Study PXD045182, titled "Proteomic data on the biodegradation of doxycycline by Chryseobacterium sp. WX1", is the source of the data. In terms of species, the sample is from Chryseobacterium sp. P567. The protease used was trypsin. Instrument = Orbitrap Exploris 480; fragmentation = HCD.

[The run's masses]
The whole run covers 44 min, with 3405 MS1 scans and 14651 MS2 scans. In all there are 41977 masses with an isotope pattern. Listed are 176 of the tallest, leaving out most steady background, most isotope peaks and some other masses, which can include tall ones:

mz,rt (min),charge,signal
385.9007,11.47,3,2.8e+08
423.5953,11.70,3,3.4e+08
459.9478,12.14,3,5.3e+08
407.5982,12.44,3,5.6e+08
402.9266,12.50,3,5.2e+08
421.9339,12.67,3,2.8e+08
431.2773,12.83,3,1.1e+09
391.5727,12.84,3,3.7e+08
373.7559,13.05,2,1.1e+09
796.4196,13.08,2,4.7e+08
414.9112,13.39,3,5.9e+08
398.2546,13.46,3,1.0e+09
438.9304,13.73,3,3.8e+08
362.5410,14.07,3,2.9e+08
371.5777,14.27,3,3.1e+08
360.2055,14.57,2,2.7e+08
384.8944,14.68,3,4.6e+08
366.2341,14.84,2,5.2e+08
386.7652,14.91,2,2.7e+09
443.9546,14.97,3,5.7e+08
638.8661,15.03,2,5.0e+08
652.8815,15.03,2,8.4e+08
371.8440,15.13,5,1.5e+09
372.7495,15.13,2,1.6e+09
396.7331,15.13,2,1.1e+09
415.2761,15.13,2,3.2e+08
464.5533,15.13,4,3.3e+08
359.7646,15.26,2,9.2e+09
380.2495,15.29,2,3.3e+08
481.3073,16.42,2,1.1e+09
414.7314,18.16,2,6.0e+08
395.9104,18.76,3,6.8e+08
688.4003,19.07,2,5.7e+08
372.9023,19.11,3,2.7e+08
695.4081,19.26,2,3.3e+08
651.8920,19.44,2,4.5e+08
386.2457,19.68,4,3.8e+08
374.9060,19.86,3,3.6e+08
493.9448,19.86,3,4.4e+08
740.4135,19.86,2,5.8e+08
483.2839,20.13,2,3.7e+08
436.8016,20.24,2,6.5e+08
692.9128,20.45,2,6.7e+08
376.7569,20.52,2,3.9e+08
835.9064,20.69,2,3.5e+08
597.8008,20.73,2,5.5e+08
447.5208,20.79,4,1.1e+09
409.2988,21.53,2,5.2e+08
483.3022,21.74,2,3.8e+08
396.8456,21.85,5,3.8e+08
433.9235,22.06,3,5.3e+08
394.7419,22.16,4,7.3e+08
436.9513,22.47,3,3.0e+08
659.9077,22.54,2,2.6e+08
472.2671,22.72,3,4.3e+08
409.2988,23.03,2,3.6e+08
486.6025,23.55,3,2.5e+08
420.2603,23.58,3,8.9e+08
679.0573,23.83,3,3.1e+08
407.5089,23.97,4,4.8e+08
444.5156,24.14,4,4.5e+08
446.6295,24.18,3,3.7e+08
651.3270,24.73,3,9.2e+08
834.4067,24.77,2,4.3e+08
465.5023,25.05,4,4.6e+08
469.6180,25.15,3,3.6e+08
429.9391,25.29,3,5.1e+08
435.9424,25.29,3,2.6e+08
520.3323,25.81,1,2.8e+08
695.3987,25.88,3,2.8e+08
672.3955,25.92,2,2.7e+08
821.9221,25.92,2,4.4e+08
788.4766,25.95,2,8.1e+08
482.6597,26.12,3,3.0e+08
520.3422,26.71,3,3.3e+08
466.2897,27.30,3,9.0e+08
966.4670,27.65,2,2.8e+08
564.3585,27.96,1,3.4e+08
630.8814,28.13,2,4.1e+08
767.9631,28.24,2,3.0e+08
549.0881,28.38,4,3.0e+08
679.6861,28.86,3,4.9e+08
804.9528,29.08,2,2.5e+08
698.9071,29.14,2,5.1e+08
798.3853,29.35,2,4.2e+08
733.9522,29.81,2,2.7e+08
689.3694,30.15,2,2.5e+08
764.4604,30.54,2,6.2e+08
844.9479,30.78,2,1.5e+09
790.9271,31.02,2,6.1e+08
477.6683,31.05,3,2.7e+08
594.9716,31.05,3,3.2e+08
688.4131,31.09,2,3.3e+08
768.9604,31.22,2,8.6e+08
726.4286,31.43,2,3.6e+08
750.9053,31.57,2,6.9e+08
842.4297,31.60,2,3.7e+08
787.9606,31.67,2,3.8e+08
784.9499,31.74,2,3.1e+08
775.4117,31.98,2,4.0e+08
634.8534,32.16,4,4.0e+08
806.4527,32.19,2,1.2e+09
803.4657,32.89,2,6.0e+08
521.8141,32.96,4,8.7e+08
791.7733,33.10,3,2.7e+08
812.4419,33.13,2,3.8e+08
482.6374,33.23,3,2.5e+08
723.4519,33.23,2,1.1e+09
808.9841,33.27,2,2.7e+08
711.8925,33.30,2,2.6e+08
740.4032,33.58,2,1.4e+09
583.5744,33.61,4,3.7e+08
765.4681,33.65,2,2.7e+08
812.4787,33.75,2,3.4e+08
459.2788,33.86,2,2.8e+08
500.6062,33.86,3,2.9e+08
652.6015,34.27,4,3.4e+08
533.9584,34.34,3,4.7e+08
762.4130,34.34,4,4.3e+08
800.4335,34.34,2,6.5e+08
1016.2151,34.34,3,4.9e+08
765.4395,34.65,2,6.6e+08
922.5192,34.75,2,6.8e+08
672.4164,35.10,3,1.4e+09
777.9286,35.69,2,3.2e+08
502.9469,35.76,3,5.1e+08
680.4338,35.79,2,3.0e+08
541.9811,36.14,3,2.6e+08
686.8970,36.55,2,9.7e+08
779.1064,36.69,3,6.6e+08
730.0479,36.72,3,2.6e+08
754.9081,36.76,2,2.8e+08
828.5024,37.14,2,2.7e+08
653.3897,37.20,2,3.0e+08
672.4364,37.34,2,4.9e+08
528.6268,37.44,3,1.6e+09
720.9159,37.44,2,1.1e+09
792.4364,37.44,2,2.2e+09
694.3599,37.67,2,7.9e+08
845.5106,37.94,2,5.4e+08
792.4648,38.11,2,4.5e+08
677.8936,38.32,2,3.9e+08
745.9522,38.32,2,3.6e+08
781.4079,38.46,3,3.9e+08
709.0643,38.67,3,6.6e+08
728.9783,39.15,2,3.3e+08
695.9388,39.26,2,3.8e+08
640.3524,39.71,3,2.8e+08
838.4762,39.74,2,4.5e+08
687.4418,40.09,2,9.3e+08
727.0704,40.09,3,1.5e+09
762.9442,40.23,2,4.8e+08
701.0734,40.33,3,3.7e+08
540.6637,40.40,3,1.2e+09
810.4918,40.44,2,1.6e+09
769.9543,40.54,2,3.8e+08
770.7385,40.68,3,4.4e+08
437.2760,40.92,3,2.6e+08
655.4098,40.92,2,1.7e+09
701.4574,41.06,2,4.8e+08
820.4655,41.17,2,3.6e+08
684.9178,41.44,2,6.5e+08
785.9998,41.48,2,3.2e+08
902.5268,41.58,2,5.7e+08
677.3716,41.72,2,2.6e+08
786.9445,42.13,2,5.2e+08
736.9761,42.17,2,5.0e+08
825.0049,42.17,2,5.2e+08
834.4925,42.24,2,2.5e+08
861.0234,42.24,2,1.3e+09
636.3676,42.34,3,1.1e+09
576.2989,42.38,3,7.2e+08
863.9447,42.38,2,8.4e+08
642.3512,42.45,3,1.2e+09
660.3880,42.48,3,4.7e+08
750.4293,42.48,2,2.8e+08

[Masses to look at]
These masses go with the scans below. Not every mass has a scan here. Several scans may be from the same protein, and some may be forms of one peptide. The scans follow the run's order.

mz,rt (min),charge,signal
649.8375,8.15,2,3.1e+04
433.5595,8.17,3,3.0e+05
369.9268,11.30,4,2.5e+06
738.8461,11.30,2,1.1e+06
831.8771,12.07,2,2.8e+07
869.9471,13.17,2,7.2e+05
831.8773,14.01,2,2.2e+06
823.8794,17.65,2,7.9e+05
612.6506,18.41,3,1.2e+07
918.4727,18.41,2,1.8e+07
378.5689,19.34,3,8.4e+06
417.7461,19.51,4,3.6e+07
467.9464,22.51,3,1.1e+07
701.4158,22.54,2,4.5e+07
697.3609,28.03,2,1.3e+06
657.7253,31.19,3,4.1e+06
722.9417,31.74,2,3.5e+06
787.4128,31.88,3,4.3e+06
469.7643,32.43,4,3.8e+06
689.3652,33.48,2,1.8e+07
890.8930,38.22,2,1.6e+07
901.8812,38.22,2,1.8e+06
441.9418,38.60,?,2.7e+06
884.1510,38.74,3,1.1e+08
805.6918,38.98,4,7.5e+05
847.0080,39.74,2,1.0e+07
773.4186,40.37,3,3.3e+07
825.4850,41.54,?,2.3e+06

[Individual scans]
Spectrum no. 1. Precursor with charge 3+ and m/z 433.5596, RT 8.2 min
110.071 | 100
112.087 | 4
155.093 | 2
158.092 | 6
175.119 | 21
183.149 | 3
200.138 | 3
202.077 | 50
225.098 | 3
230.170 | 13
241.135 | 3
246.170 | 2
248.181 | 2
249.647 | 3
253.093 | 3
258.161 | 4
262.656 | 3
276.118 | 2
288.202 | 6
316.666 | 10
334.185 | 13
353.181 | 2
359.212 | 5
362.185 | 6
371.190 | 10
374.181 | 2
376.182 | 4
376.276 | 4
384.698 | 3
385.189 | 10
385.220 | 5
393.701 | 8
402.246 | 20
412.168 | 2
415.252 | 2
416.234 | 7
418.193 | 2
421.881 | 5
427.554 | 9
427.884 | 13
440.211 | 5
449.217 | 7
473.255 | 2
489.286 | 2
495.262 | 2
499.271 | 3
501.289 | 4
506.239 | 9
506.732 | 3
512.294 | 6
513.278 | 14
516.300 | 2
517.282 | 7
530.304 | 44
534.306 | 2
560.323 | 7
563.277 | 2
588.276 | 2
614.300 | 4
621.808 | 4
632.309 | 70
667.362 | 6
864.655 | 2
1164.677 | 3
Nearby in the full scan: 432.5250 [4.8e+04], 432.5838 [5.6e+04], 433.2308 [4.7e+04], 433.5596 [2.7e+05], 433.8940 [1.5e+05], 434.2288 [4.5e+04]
Ions assigned:
110.071 H immonium
112.087 R-NH3 immonium
158.092 y1-NH3
175.119 y1
225.098 internal-DH-CO
230.170 whole tag
253.093 internal-DH
288.202 y2
334.185 y5(2+)
359.212 b1
376.182 b5-H2O(2+)
385.189 b5(2+)
385.220 y3-NH3
402.246 y3
416.234 b2
427.554 p-H2O(3+)
427.884 p-NH3(3+)
440.211 b6-H2O(2+)
449.217 b6(2+)
489.286 a3
499.271 b3-H2O
506.239 b7(2+)
512.294 y4-H2O
513.278 y4-NH3
517.282 b3
530.304 y4
614.300 b4-H2O
632.309 b4
667.362 y5
Peptide call: [TMT6plex]-EGTDHQNIR
Conf.: 99%
Protein: Type III effector (EU348_16230, A0A411DQP4, Chryseobacterium indologenes)

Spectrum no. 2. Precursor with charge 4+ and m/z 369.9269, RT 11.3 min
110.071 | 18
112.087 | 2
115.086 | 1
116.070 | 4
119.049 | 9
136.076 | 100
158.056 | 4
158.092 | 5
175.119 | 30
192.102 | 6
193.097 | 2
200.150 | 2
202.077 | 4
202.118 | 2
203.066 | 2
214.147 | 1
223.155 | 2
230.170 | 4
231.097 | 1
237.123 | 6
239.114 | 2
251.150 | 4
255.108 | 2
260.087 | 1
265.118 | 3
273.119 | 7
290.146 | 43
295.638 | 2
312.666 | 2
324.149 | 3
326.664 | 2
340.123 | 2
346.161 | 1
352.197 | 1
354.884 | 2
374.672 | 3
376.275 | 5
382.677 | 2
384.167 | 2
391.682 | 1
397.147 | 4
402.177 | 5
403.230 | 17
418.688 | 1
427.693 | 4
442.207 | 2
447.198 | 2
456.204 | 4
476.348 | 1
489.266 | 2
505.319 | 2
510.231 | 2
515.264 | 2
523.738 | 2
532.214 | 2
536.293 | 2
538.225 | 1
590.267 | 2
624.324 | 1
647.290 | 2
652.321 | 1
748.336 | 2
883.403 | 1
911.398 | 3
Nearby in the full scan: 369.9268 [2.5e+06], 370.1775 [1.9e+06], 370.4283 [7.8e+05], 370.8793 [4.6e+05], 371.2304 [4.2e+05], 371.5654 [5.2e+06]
Ions assigned:
110.071 H immonium
112.087 R-NH3 immonium
136.076 Y immonium
158.092 y1-NH3
175.119 y1
202.118 y3(2+)
203.066 internal-SD
223.155 internal-HI-CO
237.123 a2
239.114 internal-TH
251.150 internal-HI
260.087 internal-SDG
265.118 b2
273.119 y2-NH3
290.146 y2
326.664 b5(2+)
340.123 internal-HSD
352.197 internal-THI
384.167 b3-H2O
397.147 internal-HSDG
402.177 b3
403.230 y3
418.688 b7-H2O(2+)
427.693 b7(2+)
447.198 b8-H2O(2+)
456.204 b8(2+)
515.264 b4
624.324 a5
652.321 b5
883.403 a8
911.398 b8
Peptide call: YTHIHSDGYIDR
Conf.: 99%
Protein: TonB-dependent receptor (EU348_13120, A0A411DNY0, Chryseobacterium indologenes)

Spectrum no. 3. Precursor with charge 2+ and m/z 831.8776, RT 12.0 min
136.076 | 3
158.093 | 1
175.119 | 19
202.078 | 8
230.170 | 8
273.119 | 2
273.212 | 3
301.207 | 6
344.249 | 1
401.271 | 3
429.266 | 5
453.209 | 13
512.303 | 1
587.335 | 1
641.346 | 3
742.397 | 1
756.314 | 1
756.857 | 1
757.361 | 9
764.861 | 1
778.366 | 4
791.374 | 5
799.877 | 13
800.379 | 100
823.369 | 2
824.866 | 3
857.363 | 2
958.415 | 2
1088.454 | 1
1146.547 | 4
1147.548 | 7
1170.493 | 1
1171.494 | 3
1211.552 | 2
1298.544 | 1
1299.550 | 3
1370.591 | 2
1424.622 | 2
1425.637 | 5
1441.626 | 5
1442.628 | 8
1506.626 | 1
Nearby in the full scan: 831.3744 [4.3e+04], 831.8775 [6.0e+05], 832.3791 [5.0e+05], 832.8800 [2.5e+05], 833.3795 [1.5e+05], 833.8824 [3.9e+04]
Ions assigned:
136.076 Y immonium
158.093 y1-NH3
175.119 y1
230.170 whole tag
273.119 y2-NH3
273.212 a1
301.207 b1
401.271 a2
429.266 b2
453.209 y3
512.303 b3-CH4SO
641.346 b4-CH4SO
742.397 b5-CH4SO
756.314 y6
799.877 p-CH4SO(2+)
823.369 p-NH3(2+)
857.363 y7
958.415 y8
1146.547 b9-CH4SO
1170.493 y10-CH4SO
1298.544 y11-CH4SO
Peptide call: [TMT6plex]-AQM[Oxidation]ETTTSDYDR
Conf.: 99%
Protein: Chaperonin GroEL (groL, A0A411DKB4, Chryseobacterium indologenes)

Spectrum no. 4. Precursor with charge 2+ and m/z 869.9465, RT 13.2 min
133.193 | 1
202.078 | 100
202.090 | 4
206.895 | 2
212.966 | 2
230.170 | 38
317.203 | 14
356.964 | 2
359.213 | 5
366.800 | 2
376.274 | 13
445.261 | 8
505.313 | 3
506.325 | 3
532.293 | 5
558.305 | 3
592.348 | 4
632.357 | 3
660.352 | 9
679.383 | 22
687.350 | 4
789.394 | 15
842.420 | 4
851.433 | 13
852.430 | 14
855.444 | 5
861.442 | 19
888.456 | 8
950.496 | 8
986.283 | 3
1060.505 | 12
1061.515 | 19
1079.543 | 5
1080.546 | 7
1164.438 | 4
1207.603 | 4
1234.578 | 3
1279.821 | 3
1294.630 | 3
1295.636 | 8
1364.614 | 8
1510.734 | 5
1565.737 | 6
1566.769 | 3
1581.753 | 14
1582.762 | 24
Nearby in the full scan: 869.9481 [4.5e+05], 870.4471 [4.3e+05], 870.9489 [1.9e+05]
Ions assigned:
230.170 whole tag
317.203 b1
376.274 y1
445.261 b2
505.313 y2
532.293 b3
592.348 y3
632.357 a4
660.352 b4
679.383 y4
789.394 b5
851.433 y6
852.430 y6 iso1
861.442 p-NH3(2+)
888.456 b6
950.496 y7
1060.505 b8
1079.543 y8
1207.603 y9
1234.578 b10
1294.630 y10
Peptide call: [TMT6plex]-SQSQEVGDSSEK[TMT6plex]
Conf.: 99%
Protein: Chaperonin GroEL (groL, A0A411DKB4, Chryseobacterium indologenes)

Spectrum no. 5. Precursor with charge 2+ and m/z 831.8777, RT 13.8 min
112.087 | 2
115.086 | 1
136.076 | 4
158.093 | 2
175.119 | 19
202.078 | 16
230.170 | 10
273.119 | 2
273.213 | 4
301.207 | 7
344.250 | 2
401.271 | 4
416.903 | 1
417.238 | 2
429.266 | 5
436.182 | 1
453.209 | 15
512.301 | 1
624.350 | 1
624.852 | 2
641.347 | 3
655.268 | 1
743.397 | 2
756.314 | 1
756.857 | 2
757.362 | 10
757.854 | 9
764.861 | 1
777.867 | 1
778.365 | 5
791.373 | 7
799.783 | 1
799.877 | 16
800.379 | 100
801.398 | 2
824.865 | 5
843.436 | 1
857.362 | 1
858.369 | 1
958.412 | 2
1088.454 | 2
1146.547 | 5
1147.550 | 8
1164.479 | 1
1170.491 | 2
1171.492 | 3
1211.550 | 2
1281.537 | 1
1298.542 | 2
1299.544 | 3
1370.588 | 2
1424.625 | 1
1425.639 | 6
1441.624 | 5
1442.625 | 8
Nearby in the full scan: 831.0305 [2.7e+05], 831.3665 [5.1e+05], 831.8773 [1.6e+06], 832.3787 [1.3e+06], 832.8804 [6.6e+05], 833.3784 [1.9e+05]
Same precursor as scan 3, but 2 min later. Shared peaks include that scan's b1, b2, y1, y3, y6, y7 and y8.
Ions assigned:
112.087 R-NH3 immonium
136.076 Y immonium
158.093 y1-NH3
175.119 y1
230.170 whole tag
273.119 y2-NH3
273.213 a1
301.207 b1
401.271 a2
429.266 b2
436.182 y3-NH3
453.209 y3
512.301 b3-CH4SO
641.347 b4-CH4SO
655.268 y5
756.314 y6
799.877 p-CH4SO(2+)
843.436 b6-CH4SO
857.362 y7
858.369 y7 iso1
958.412 y8
1146.547 b9-CH4SO
1170.491 y10-CH4SO
1171.492 y10-CH4SO iso1
1298.542 y11-CH4SO
Peptide call: [TMT6plex]-AQM[Oxidation]ETTTSDYDR
Conf.: 99%
Protein: Chaperonin GroEL (groL, A0A411DKB4, Chryseobacterium indologenes)

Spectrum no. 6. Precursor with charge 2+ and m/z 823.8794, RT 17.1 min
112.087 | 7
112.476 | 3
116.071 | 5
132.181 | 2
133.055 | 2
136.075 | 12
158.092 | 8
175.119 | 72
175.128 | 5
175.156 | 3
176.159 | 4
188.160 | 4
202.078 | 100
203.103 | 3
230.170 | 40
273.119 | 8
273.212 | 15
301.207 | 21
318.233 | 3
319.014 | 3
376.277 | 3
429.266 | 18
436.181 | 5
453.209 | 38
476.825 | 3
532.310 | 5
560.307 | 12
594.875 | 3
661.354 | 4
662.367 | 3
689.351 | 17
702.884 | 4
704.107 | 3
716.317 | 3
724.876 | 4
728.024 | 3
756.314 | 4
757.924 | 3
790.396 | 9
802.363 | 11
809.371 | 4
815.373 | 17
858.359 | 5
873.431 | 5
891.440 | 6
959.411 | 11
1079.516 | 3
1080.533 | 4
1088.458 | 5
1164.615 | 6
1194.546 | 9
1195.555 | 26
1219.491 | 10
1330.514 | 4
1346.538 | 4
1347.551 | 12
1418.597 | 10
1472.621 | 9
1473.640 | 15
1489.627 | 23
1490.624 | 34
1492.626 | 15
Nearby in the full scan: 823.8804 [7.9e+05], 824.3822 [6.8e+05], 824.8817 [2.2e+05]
Against scan 3, the neutral mass is about 16.00 Da lighter. Shared peaks include scan 3's b1, b2, y1, y3 and y6.
Ions assigned:
112.087 R-NH3 immonium
136.075 Y immonium
158.092 y1-NH3
175.119 y1
203.103 internal-TT
230.170 whole tag
273.119 y2-NH3
273.212 a1
301.207 b1
429.266 b2
436.181 y3-NH3
453.209 y3
532.310 a3
560.307 b3
661.354 a4
689.351 b4
756.314 y6
790.396 b5
815.373 p-NH3(2+)
873.431 b6-H2O
891.440 b6
1079.516 b8
1194.546 b9
1346.538 y11
1472.621 b11
Peptide call: [TMT6plex]-AQMETTTSDYDR
Conf.: 99%
Protein: Chaperonin GroEL (groL, A0A411DKB4, Chryseobacterium indologenes)

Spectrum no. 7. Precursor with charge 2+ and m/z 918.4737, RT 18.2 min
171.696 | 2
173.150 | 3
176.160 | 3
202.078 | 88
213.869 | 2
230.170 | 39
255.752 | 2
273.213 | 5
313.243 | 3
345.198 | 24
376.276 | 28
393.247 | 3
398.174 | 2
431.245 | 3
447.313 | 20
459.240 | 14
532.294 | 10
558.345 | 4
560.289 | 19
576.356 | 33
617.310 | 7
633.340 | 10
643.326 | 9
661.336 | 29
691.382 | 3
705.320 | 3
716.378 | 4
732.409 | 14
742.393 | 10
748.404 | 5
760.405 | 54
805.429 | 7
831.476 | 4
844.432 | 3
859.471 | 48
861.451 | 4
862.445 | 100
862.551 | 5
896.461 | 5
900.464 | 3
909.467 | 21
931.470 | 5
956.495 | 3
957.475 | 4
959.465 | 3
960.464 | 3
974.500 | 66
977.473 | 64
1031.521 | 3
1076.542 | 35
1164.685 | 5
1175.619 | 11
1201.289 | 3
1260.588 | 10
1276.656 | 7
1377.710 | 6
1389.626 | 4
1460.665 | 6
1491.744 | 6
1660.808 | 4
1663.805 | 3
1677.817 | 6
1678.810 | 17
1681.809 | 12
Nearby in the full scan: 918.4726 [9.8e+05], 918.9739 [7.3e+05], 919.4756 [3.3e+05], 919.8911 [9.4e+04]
Ions assigned:
230.170 whole tag
345.198 b1
376.276 y1
431.245 a2
447.313 y2
459.240 b2
532.294 a3
558.345 y3-H2O
560.289 b3
576.356 y3
633.340 a4
643.326 b4-H2O
661.336 b4
691.382 y4
732.409 a5
742.393 b5-H2O
748.404 y5
760.405 b5
805.429 y6
831.476 a6
844.432 y7-H2O
859.471 b6
862.445 y7
909.467 p-H2O(2+)
956.495 b7-H2O
957.475 b7-NH3
959.465 y8-H2O
960.464 y8-H2O iso1
974.500 b7
977.473 y8
1031.521 b8
1076.542 y9
1175.619 y10
1260.588 b11
1276.656 y11
1377.710 y12
1389.626 b12
1460.665 b13
1491.744 y13
Peptide call: [TMT6plex]-DNTTVVN[Deamidated]GGGDEAK[TMT6plex]
Conf.: 99%
Protein: Chaperonin GroEL (groL, A0A411DKB4, Chryseobacterium indologenes)

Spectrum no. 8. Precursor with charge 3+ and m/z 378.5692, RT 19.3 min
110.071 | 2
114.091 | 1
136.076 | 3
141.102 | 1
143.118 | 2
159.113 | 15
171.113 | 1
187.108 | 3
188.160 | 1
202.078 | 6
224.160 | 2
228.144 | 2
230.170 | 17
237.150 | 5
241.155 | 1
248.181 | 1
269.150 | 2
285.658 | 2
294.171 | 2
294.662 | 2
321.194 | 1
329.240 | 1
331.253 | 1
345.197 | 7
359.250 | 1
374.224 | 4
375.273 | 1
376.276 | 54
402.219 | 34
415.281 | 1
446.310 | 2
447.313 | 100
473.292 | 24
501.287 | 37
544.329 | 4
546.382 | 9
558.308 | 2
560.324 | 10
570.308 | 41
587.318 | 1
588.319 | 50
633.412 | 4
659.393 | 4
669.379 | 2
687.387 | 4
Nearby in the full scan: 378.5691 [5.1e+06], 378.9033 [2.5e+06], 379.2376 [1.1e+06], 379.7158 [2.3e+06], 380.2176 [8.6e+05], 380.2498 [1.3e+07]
Ions assigned:
143.118 internal-VA-CO
159.113 internal-VS-CO
171.113 internal-VA
187.108 internal-VS
224.160 y2(2+)
230.170 whole tag
345.197 b1
359.250 y1-NH3
374.224 a2
376.276 y1
402.219 b2
447.313 y2
473.292 a3
501.287 b3
546.382 y3
560.324 a4
570.308 b4-H2O
588.319 b4
633.412 y4
659.393 a5
669.379 b5-H2O
687.387 b5
Peptide call: [TMT6plex]-DGVSVAK[TMT6plex]
Conf.: 99%
Protein: Chaperonin GroEL (groL, A0A411DKB4, Chryseobacterium indologenes)

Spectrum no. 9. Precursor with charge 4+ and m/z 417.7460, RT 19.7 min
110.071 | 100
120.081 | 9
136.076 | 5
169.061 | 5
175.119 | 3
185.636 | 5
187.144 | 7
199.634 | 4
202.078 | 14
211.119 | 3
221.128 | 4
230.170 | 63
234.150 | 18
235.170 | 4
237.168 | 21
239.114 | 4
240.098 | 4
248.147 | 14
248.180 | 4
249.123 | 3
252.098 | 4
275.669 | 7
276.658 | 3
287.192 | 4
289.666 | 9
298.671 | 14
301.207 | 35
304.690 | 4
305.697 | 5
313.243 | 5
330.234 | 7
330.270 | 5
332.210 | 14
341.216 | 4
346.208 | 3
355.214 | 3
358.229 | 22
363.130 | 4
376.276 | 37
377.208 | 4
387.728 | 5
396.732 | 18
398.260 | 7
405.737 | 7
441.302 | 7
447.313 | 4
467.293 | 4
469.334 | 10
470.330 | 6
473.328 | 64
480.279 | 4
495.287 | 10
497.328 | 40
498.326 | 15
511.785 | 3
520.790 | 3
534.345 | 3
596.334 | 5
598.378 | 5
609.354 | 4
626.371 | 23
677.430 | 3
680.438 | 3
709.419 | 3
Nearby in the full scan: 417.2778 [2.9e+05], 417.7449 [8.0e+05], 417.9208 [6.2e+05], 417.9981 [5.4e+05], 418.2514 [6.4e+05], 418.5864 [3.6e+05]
Ions assigned:
110.071 H immonium
120.081 F immonium
211.119 internal-HT-CO
221.128 internal-TF-CO
230.170 whole tag
237.168 y2(2+)
239.114 internal-HT
248.147 b3(2+)
249.123 internal-TF
287.192 b1
289.666 b4-H2O(2+)
298.671 b4(2+)
305.697 y3(2+)
330.234 a2
346.208 b5-H2O(2+)
355.214 b5(2+)
358.229 b2
376.276 y1
396.732 b6-H2O(2+)
405.737 b6(2+)
467.293 a3
473.328 y2
480.279 y6(2+)
495.287 b3
520.790 b8-H2O(2+)
596.334 b4
709.419 b5
Peptide call: [TMT6plex]-GAHTITFTHPK[TMT6plex]
Conf.: 99%
Protein: TonB-dependent receptor (EU348_19055, A0A411DS12, Chryseobacterium indologenes)

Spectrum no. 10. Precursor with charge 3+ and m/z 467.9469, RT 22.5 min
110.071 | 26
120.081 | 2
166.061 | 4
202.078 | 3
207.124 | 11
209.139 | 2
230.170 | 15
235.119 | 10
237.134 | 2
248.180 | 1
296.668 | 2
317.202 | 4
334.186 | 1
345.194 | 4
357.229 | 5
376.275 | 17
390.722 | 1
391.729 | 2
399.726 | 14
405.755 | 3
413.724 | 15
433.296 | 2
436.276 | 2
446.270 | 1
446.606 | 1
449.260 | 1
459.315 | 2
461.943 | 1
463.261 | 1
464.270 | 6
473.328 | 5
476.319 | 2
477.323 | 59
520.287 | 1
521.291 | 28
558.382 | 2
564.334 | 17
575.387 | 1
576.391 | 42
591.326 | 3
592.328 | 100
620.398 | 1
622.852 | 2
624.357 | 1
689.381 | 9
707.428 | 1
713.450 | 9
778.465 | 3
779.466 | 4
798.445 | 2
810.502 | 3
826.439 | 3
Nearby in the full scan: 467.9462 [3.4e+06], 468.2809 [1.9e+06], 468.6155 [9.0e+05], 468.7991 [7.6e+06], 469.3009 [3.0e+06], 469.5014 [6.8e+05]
Ions assigned:
110.071 H immonium
120.081 F immonium
207.124 internal-PH-CO
209.139 internal-HV-CO
230.170 whole tag
235.119 internal-PH
237.134 internal-HV
317.202 b1
334.186 internal-PHV
357.229 y4(2+)
376.275 y1
405.755 y5(2+)
413.724 b6(2+)
436.276 a2
459.315 y2-H2O
461.943 p-H2O(3+)
463.261 b7(2+)
464.270 b2
477.323 y2
521.291 b3
558.382 y3-H2O
564.334 a4
576.391 y3
592.328 b4
689.381 b5
713.450 y4
798.445 a6
810.502 y5
826.439 b6
Peptide call: [TMT6plex]-SFGAPHVTK[TMT6plex]
Conf.: 99%
Protein: Chaperonin GroEL (groL, A0A411DKB4, Chryseobacterium indologenes)

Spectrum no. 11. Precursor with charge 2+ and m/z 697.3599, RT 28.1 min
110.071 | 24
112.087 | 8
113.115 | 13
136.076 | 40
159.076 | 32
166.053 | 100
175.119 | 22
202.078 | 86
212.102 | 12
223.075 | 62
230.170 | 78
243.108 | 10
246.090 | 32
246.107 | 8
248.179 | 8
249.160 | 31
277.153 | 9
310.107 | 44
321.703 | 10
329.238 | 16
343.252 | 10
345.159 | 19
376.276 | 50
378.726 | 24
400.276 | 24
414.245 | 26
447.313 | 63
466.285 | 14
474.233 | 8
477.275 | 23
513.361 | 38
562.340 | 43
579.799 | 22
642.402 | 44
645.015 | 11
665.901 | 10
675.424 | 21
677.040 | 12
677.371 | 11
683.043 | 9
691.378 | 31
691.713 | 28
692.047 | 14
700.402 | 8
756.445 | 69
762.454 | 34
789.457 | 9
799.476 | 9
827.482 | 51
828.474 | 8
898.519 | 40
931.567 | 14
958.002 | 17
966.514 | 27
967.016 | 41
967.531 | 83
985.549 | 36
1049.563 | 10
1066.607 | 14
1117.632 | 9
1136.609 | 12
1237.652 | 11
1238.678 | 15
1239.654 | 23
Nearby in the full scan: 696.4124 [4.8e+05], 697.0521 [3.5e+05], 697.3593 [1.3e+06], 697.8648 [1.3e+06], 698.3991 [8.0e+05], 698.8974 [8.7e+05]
Ions assigned:
159.076 y2-CH4SO
166.053 y1
223.075 y2
230.170 whole tag
246.107 y3-CH4SO
310.107 y3
329.238 b1
400.276 b2
513.361 b3
642.402 b4
756.445 b5
827.482 b6
898.519 b7
985.549 b8
1066.607 b9-H2O
Peptide call: [TMT6plex]-VALENAASVSGM[Oxidation]
Conf.: 99%
Protein: Chaperonin GroEL (groL, A0A411DKB4, Chryseobacterium indologenes)

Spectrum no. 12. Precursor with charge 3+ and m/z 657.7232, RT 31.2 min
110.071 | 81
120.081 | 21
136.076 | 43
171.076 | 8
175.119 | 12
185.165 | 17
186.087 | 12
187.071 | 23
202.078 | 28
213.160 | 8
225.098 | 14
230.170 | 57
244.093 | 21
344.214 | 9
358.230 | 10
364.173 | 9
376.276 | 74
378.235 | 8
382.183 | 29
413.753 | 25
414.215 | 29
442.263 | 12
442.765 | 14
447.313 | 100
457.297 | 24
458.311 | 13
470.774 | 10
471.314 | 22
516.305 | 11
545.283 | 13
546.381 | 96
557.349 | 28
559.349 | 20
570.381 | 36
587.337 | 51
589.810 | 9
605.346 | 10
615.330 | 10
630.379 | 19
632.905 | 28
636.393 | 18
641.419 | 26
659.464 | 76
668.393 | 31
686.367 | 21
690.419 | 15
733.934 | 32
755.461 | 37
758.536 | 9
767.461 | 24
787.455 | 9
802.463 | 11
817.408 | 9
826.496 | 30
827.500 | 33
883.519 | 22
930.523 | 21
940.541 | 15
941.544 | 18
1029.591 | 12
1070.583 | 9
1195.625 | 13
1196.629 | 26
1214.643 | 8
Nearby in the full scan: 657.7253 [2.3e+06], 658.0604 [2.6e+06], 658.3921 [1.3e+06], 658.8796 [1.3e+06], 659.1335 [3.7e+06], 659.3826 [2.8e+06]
Ions assigned:
186.087 internal-AGG
230.170 whole tag
244.093 internal-GGE
358.230 b1
376.276 y1
447.313 y2
471.314 b2
546.381 y3
570.381 b3
641.419 b4
659.464 y4
755.461 b5
758.536 y5
826.496 b6
883.519 b7
940.541 b8
1195.625 b11-H2O
Peptide call: [TMT6plex]-QIVANAGGEGSVIVAK[TMT6plex]
Conf.: 99%
Protein: Chaperonin GroEL (groL, A0A411DKB4, Chryseobacterium indologenes)

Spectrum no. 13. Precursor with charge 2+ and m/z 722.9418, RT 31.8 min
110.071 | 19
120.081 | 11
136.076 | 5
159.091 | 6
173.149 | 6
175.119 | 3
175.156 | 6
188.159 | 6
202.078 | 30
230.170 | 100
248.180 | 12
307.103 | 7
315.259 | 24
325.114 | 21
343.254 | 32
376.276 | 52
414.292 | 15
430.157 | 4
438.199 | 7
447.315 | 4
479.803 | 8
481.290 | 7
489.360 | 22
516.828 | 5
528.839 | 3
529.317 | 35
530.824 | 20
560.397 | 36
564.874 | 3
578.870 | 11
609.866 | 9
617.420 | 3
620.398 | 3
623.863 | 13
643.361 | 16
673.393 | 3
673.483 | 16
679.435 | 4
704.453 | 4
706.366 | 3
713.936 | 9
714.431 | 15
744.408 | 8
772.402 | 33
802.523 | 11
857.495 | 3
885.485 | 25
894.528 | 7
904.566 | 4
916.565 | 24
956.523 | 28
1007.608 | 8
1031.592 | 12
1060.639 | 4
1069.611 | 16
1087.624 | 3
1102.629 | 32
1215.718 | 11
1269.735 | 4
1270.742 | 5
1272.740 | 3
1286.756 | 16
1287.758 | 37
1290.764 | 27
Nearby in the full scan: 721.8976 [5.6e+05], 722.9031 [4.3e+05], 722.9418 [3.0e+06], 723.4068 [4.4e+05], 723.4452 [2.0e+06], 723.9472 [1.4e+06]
Ions assigned:
230.170 whole tag
315.259 a1
343.254 b1
376.276 y1
414.292 b2
430.157 internal-AN[Deamidated]NE
489.360 y2
529.317 b3
560.397 y3
643.361 b4
673.483 y4
713.936 p-H2O(2+)
714.431 p-NH3(2+)
744.408 a5
772.402 b5
802.523 y5
857.495 a6
885.485 b6
916.565 y6
956.523 b7
1031.592 y7
1069.611 b8
1102.629 y8
Peptide call: [TMT6plex]-IAN[Deamidated]NEIALK[TMT6plex]
Conf.: 99%
Protein: TonB-dependent receptor (EU348_13120, A0A411DNY0, Chryseobacterium indologenes)

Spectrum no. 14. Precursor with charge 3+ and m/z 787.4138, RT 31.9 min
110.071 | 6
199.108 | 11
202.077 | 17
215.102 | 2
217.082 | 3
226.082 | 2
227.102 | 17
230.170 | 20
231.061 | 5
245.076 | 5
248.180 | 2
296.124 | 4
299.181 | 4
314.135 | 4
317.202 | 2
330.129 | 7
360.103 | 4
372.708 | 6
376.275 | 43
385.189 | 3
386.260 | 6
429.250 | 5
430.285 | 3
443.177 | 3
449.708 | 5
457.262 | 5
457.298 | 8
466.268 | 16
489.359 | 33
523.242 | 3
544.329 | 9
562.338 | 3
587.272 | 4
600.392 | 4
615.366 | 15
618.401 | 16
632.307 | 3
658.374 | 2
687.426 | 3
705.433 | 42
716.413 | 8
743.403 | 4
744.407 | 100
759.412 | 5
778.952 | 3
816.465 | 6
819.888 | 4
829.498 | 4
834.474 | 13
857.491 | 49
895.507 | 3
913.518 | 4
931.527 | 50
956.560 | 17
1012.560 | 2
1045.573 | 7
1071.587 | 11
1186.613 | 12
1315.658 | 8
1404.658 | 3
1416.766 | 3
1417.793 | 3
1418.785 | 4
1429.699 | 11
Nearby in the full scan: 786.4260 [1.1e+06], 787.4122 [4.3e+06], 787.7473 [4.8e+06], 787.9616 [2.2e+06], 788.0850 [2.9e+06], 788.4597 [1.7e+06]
Ions assigned:
199.108 internal-PE-CO
215.102 internal-VD
217.082 internal-ES
227.102 internal-PE
230.170 whole tag
231.061 internal-DD
245.076 internal-DE
296.124 internal-PES-H2O
314.135 internal-PES
330.129 internal-VDD
360.103 internal-DDE
376.275 y1
386.260 b2
443.177 internal-PESE
457.262 y6-H2O(2+)
457.298 b3
466.268 y6(2+)
489.359 y2
544.329 b4
600.392 y3-H2O
615.366 b5
618.401 y3
687.426 y4-H2O
705.433 y4
716.413 a6
744.407 b6
816.465 y5-H2O
829.498 a7
834.474 y5
857.491 b7
913.518 y6-H2O
931.527 y6
956.560 b8
1045.573 y7
1071.587 b9
1186.613 b10
1315.658 b11
1404.658 y10
1429.699 b12
Peptide call: [TMT6plex]-GVASAEIVDDENPESELK[TMT6plex]
Conf.: 99%
Protein: Uncharacterized protein (EU348_04225, A0A411DJ57, Chryseobacterium indologenes)

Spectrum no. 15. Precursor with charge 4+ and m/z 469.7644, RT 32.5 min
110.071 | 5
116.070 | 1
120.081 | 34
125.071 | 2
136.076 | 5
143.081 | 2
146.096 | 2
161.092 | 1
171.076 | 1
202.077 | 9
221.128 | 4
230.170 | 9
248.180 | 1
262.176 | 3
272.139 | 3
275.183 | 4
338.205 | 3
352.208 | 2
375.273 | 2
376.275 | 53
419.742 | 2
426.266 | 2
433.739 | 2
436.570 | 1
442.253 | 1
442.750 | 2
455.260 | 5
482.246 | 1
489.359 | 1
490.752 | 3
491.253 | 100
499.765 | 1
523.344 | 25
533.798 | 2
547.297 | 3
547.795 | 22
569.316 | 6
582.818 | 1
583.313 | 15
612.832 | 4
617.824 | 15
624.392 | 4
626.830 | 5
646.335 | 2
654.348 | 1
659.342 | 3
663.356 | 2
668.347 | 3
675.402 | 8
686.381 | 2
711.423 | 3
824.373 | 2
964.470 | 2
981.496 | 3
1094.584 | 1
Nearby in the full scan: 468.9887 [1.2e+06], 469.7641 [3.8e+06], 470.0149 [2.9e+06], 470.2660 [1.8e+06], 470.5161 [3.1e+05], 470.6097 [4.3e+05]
Ions assigned:
120.081 F immonium
136.076 Y immonium
230.170 whole tag
262.176 y2(2+)
352.208 b4(2+)
376.275 y1
426.266 b2-NH3
433.739 b5(2+)
482.246 b6-H2O(2+)
491.253 b6(2+)
523.344 y2
547.795 b7(2+)
583.313 b8(2+)
617.824 b9-H2O(2+)
624.392 y3
626.830 b9(2+)
668.347 b10-H2O(2+)
686.381 b4-NH3
711.423 y4
964.470 b6-NH3
981.496 b6
1094.584 b7
Peptide call: [TMT6plex]-GRPYYDIASTFK[TMT6plex]
Conf.: 99%
Protein: TonB-dependent receptor (EU348_19055, A0A411DS12, Chryseobacterium indologenes)

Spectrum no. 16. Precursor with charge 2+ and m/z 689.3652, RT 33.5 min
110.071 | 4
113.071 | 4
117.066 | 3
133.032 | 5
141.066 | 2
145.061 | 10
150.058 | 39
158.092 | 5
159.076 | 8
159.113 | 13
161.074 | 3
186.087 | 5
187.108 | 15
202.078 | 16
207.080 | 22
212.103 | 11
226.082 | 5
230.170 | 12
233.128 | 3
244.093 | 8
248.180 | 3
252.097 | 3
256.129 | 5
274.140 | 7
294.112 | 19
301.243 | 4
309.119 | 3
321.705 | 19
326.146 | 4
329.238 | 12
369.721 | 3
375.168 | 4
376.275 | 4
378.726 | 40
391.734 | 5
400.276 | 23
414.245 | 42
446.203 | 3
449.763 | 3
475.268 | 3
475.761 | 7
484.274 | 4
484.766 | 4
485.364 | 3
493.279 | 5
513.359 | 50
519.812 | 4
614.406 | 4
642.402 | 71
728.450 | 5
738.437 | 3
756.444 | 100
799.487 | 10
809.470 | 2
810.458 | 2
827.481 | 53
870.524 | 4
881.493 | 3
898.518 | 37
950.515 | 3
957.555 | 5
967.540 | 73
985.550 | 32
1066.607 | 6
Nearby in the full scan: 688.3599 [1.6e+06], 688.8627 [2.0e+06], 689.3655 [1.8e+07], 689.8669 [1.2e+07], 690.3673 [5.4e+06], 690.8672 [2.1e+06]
Compared with scan 11, this peptide measures about 15.99 Da lighter. Shared peaks include scan 11's b1, b2, b3, b4, b5, b6, b7 and b8. Shifted by that mass: that scan's y1 to 150.058, y2 to 207.080, y3 to 294.112.
Ions assigned:
117.066 internal-SG-CO
141.066 internal-AS-H2O
145.061 internal-SG
150.058 y1
158.092 internal-NA-CO
159.076 internal-AS
159.113 internal-SV-CO
186.087 internal-NA
187.108 internal-SV
207.080 y2
226.082 internal-EN-H2O
230.170 whole tag
244.093 internal-EN
256.129 internal-SVS-H2O
274.140 internal-SVS
294.112 y3
301.243 a1
329.238 b1
375.168 y4-H2O
400.276 b2
485.364 a3
513.359 b3
614.406 a4
642.402 b4
728.450 a5
738.437 b5-H2O
756.444 b5
799.487 a6
809.470 b6-H2O
810.458 b6-NH3
827.481 b6
870.524 a7
881.493 b7-NH3
898.518 b7
957.555 a8
967.540 b8-H2O
985.550 b8
1066.607 b9-H2O
Peptide call: [TMT6plex]-VALENAASVSGM
Conf.: 99%
Protein: Chaperonin GroEL (groL, A0A411DKB4, Chryseobacterium indologenes)

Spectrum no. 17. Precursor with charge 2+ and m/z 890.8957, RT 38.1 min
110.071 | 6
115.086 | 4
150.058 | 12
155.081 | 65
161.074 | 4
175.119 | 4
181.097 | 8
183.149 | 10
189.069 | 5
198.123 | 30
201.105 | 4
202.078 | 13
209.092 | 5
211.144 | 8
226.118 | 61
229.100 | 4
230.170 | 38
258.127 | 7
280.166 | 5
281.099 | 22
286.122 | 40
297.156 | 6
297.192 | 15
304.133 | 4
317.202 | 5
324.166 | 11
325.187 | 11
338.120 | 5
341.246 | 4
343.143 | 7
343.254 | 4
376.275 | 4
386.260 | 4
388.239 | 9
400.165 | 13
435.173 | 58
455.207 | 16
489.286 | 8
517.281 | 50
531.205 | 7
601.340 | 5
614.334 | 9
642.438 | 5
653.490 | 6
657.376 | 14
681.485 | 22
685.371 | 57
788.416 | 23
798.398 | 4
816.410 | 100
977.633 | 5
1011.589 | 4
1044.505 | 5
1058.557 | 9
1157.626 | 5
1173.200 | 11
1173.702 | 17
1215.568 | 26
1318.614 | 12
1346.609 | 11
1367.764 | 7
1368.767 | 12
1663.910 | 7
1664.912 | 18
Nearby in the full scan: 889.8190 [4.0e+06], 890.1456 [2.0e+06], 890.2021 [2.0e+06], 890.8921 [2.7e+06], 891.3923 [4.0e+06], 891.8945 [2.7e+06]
Ions assigned:
150.058 y1
230.170 whole tag
281.099 y2
286.122 internal-PMG
317.202 b1
338.120 y3
343.143 internal-PMGG
388.239 b2
400.165 internal-PMGGG
435.173 y4
489.286 a3
517.281 b3
531.205 internal-PMGGGM
614.334 b4
657.376 a5
685.371 b5
788.416 a6
798.398 b6-H2O
816.410 b6
1044.505 b8
1215.568 b11
1318.614 a12
1346.609 b12
Peptide call: [TMT6plex]-SAEPAMPMGGGMPGMM
Conf.: 98%
Protein: Chaperonin GroEL (groL, A0A411DKB4, Chryseobacterium indologenes)

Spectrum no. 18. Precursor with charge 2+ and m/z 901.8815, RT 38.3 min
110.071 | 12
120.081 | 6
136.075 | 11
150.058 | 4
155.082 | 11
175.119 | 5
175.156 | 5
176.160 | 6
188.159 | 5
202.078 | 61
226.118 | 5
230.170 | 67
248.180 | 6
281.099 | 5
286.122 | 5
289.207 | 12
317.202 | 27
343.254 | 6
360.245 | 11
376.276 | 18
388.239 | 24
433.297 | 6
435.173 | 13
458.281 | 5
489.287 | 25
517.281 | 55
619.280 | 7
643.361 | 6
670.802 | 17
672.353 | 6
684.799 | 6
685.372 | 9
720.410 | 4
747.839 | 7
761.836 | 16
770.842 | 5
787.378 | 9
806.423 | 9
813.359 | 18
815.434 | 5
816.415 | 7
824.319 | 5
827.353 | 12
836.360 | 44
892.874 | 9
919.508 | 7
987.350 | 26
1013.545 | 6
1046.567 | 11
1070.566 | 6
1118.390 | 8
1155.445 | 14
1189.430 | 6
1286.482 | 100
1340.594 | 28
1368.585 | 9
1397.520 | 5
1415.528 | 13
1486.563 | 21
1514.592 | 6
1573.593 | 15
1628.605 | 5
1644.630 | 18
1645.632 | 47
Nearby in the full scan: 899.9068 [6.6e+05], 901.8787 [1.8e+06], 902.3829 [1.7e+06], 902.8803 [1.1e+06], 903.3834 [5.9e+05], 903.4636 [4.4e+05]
Ions assigned: none
Peptide call: no confident match

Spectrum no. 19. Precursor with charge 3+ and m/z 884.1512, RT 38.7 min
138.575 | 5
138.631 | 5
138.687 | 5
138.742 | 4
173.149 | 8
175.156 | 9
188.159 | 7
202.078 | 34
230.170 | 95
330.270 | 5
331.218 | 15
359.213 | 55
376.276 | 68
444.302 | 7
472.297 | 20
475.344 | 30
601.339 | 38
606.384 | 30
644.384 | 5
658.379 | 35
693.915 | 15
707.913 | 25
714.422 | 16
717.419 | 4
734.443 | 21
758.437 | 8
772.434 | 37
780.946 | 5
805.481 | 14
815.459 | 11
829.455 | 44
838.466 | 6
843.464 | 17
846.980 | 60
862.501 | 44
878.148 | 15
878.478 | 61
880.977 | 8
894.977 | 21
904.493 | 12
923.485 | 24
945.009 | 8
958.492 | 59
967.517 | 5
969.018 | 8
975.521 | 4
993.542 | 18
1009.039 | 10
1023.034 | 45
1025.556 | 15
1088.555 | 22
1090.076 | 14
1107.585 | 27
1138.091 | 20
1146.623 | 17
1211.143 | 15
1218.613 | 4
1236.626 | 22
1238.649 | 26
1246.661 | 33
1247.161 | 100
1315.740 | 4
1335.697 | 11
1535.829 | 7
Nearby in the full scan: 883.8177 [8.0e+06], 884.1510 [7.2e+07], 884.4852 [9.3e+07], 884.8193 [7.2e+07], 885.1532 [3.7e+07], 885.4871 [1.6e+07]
Ions assigned:
230.170 whole tag
331.218 a1
359.213 b1
376.276 y1
444.302 a2
472.297 b2
475.344 y2
601.339 b3
606.384 y3
658.379 b7(2+)
707.913 b8(2+)
714.422 b4
717.419 y4-NH3
734.443 y4
772.434 b9(2+)
805.481 y5
829.455 b10(2+)
838.466 y11-NH3(2+)
843.464 b5
846.980 y11(2+)
862.501 y6
878.148 p-H2O(3+)
878.478 p-NH3(3+)
894.977 b11(2+)
904.493 y12(2+)
923.485 b12(2+)
958.492 b6
969.018 y13(2+)
993.542 y7
1023.034 b14(2+)
1025.556 y14(2+)
1088.555 b15(2+)
1090.076 y15(2+)
1107.585 y8
1138.091 b16(2+)
1146.623 y16(2+)
1218.613 y9-H2O
1236.626 y9
1315.740 b7
1335.697 y10
Peptide call: [TMT6plex]-EIELEDK[TMT6plex]VENMGAQMVK[TMT6plex]
Conf.: 99%
Protein: Chaperonin GroEL (groL, A0A411DKB4, Chryseobacterium indologenes)

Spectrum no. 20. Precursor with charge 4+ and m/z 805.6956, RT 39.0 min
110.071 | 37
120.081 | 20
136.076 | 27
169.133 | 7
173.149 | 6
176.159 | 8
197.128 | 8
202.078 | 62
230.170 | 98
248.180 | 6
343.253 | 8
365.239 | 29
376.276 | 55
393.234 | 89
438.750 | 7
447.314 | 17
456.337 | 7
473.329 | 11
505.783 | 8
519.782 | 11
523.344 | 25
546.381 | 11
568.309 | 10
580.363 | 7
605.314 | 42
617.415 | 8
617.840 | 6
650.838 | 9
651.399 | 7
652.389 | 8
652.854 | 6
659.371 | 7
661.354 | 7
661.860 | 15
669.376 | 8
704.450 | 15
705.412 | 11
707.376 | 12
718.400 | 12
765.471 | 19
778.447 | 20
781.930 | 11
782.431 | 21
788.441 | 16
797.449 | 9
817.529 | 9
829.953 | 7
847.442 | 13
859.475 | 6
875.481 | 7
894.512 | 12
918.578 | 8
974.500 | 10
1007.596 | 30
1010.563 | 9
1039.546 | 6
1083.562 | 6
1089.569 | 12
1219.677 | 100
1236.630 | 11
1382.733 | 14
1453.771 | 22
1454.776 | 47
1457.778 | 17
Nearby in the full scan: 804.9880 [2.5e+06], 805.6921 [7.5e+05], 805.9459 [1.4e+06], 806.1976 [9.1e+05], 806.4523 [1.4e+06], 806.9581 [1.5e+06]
Ions assigned:
110.071 H immonium
120.081 F immonium
136.076 Y immonium
230.170 whole tag
376.276 y1
447.314 y2
519.782 b6(2+)
546.381 y3
568.309 b7(2+)
617.415 y4
617.840 b8(2+)
652.854 b9-NH3(2+)
661.354 b9(2+)
704.450 y5
781.930 b11(2+)
782.431 y20(3+)
817.529 y6
875.481 b5
918.578 y7
974.500 b15-NH3(2+)
Peptide call: [TMT6plex]-RDFLNYPVSLQPSFAAEHTLSAVAK[TMT6plex]
Conf.: 99%
Protein: TonB-dependent receptor (EU348_19055, A0A411DS12, Chryseobacterium indologenes)

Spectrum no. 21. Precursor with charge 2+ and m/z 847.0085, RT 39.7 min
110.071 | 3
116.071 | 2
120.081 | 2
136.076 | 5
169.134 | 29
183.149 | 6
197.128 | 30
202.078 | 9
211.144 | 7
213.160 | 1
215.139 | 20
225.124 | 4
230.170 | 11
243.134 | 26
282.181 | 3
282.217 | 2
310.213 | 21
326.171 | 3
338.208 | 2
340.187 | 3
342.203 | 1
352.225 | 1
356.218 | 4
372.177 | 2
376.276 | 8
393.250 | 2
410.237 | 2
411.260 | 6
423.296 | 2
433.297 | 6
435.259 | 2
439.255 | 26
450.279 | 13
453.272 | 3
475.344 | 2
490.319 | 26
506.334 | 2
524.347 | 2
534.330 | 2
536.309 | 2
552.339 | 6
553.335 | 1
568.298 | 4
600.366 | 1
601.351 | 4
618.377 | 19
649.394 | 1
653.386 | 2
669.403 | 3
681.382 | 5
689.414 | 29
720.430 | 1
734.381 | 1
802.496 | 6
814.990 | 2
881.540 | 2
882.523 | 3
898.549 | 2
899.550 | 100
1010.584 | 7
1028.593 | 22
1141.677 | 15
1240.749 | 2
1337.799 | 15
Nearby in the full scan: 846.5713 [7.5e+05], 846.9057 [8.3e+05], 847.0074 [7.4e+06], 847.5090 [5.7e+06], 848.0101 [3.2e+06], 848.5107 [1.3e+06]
Ions assigned:
169.134 internal-PV-CO
183.149 internal-LP-CO
197.128 internal-PV
211.144 internal-LP
213.160 internal-VL
215.139 a2
225.124 b2-H2O
230.170 whole tag
243.134 b2
282.181 internal-PIA
310.213 internal-LPV
338.208 b3-H2O
340.187 internal-LEP
342.203 internal-VLE
356.218 b3
376.276 y1
410.237 internal-PIAQ
423.296 internal-LLPV
433.297 y2
435.259 b4-H2O
439.255 internal-PVLE
450.279 y7(2+)
453.272 b4
490.319 y3
524.347 a5
534.330 b5-H2O
536.309 internal-PVLEP
552.339 b5
600.366 y4-H2O
601.351 y4-NH3
618.377 y4
649.394 internal-PVLEPI
669.403 y11(2+)
689.414 y5
802.496 y6
882.523 y7-NH3
899.550 y7
1010.584 y8-H2O
1028.593 y8
1141.677 y9
1240.749 y10
1337.799 y11
Peptide call: ELLPVLEPIAQGGK[TMT6plex]
Conf.: 99%
Protein: Chaperonin GroEL (groL, A0A411DKB4, Chryseobacterium indologenes)

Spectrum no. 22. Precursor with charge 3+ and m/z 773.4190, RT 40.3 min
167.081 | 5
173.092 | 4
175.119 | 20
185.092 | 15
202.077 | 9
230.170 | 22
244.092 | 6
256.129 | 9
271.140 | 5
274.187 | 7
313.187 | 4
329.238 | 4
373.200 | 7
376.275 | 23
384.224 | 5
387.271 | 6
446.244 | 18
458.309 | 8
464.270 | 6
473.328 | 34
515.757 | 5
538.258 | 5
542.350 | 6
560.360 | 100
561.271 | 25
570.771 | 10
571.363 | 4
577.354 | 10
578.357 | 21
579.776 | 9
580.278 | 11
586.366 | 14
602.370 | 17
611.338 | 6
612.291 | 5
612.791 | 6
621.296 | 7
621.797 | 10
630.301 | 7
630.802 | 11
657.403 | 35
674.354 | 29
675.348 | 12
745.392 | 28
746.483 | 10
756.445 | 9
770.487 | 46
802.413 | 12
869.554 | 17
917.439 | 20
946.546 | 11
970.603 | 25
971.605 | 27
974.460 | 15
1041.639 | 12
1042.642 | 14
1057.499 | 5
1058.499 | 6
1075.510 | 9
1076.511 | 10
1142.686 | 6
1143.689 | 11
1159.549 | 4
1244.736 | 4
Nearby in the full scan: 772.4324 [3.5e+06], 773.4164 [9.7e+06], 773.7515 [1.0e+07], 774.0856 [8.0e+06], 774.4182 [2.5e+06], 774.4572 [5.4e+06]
Ions assigned:
173.092 internal-TA
175.119 y1
230.170 whole tag
244.092 internal-AGD
271.140 internal-AQA
274.187 y2
313.187 internal-LAQ
384.224 internal-LAQA
387.271 y3
446.244 b2
458.309 y4
561.271 b3
586.366 y5
657.403 y6
674.354 b4
745.392 b5
770.487 y7
802.413 b6
869.554 y8
917.439 b7
970.603 y9
971.605 y9 iso1
974.460 b8
1041.639 y10
1042.642 y10 iso1
1057.499 b9-H2O
1058.499 b9-H2O iso1
1075.510 b9
1076.511 b9 iso1
1142.686 y11
Peptide call: [TMT6plex]-TN[Deamidated]DIAGDGTTTATVLAQAIVR
Conf.: 98%
Protein: Chaperonin GroEL (groL, A0A411DKB4, Chryseobacterium indologenes)

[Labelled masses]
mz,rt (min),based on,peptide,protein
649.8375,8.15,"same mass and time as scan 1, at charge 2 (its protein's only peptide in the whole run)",[TMT6plex]-EGTDHQNIR,Type III effector (A0A411DQP4) (rests on one peptide)
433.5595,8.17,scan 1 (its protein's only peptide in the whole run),[TMT6plex]-EGTDHQNIR,Type III effector (A0A411DQP4) (rests on one peptide)
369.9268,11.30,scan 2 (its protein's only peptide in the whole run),YTHIHSDGYIDR,TonB-dependent receptor (A0A411DNY0) (rests on one peptide)
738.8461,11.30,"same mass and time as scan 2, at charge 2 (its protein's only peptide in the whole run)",YTHIHSDGYIDR,TonB-dependent receptor (A0A411DNY0) (rests on one peptide)
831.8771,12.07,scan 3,[TMT6plex]-AQM[Oxidation]ETTTSDYDR,groL
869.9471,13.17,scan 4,[TMT6plex]-SQSQEVGDSSEK[TMT6plex],groL
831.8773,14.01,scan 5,[TMT6plex]-AQM[Oxidation]ETTTSDYDR,groL
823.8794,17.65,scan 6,[TMT6plex]-AQMETTTSDYDR,groL
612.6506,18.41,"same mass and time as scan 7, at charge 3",[TMT6plex]-DNTTVVN[Deamidated]GGGDEAK[TMT6plex],groL
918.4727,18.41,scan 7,[TMT6plex]-DNTTVVN[Deamidated]GGGDEAK[TMT6plex],groL
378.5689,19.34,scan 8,[TMT6plex]-DGVSVAK[TMT6plex],groL
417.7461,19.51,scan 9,[TMT6plex]-GAHTITFTHPK[TMT6plex],TonB-dependent receptor (A0A411DS12)
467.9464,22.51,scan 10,[TMT6plex]-SFGAPHVTK[TMT6plex],groL
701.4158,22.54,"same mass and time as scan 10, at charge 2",[TMT6plex]-SFGAPHVTK[TMT6plex],groL
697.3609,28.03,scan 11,[TMT6plex]-VALENAASVSGM[Oxidation],groL
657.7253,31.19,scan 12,[TMT6plex]-QIVANAGGEGSVIVAK[TMT6plex],groL
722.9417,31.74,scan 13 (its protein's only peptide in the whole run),[TMT6plex]-IAN[Deamidated]NEIALK[TMT6plex],TonB-dependent receptor (A0A411DNY0) (rests on one peptide)
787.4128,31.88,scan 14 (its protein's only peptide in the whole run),[TMT6plex]-GVASAEIVDDENPESELK[TMT6plex],Uncharacterized protein (A0A411DJ57) (rests on one peptide)
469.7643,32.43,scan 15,[TMT6plex]-GRPYYDIASTFK[TMT6plex],TonB-dependent receptor (A0A411DS12)
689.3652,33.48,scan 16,[TMT6plex]-VALENAASVSGM,groL
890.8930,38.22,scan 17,[TMT6plex]-SAEPAMPMGGGMPGMM,groL
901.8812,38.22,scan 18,unassigned,-
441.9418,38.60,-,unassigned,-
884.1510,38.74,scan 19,[TMT6plex]-EIELEDK[TMT6plex]VENMGAQMVK[TMT6plex],groL
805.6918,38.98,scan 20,[TMT6plex]-RDFLNYPVSLQPSFAAEHTLSAVAK[TMT6plex],TonB-dependent receptor (A0A411DS12)
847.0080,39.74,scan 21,ELLPVLEPIAQGGK[TMT6plex],groL
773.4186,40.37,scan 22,[TMT6plex]-TN[Deamidated]DIAGDGTTTATVLAQAIVR,groL
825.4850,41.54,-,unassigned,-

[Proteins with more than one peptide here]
- Scans 2 and 13: 2 peptides of TonB-dependent receptor (EU348_13120, A0A411DNY0, Chryseobacterium indologenes). These scans cover residues 195-206 and 656-664 of its 705 residues.
- Scans 3, 4, 5, 6, 7, 8, 10, 11, 12, 16, 17, 19, 21 and 22: 11 peptides of Chaperonin GroEL (groL, A0A411DKB4, Chryseobacterium indologenes). These scans cover residues 42-74, 80-100, 132-143, 232-245, 328-341, 351-362, 453-468, 502-513 and 526-541 of its 541 residues.
- Scans 9, 15 and 20: 3 peptides of TonB-dependent receptor (EU348_19055, A0A411DS12, Chryseobacterium indologenes). These scans cover residues 67-77, 596-620 and 639-650 of its 748 residues.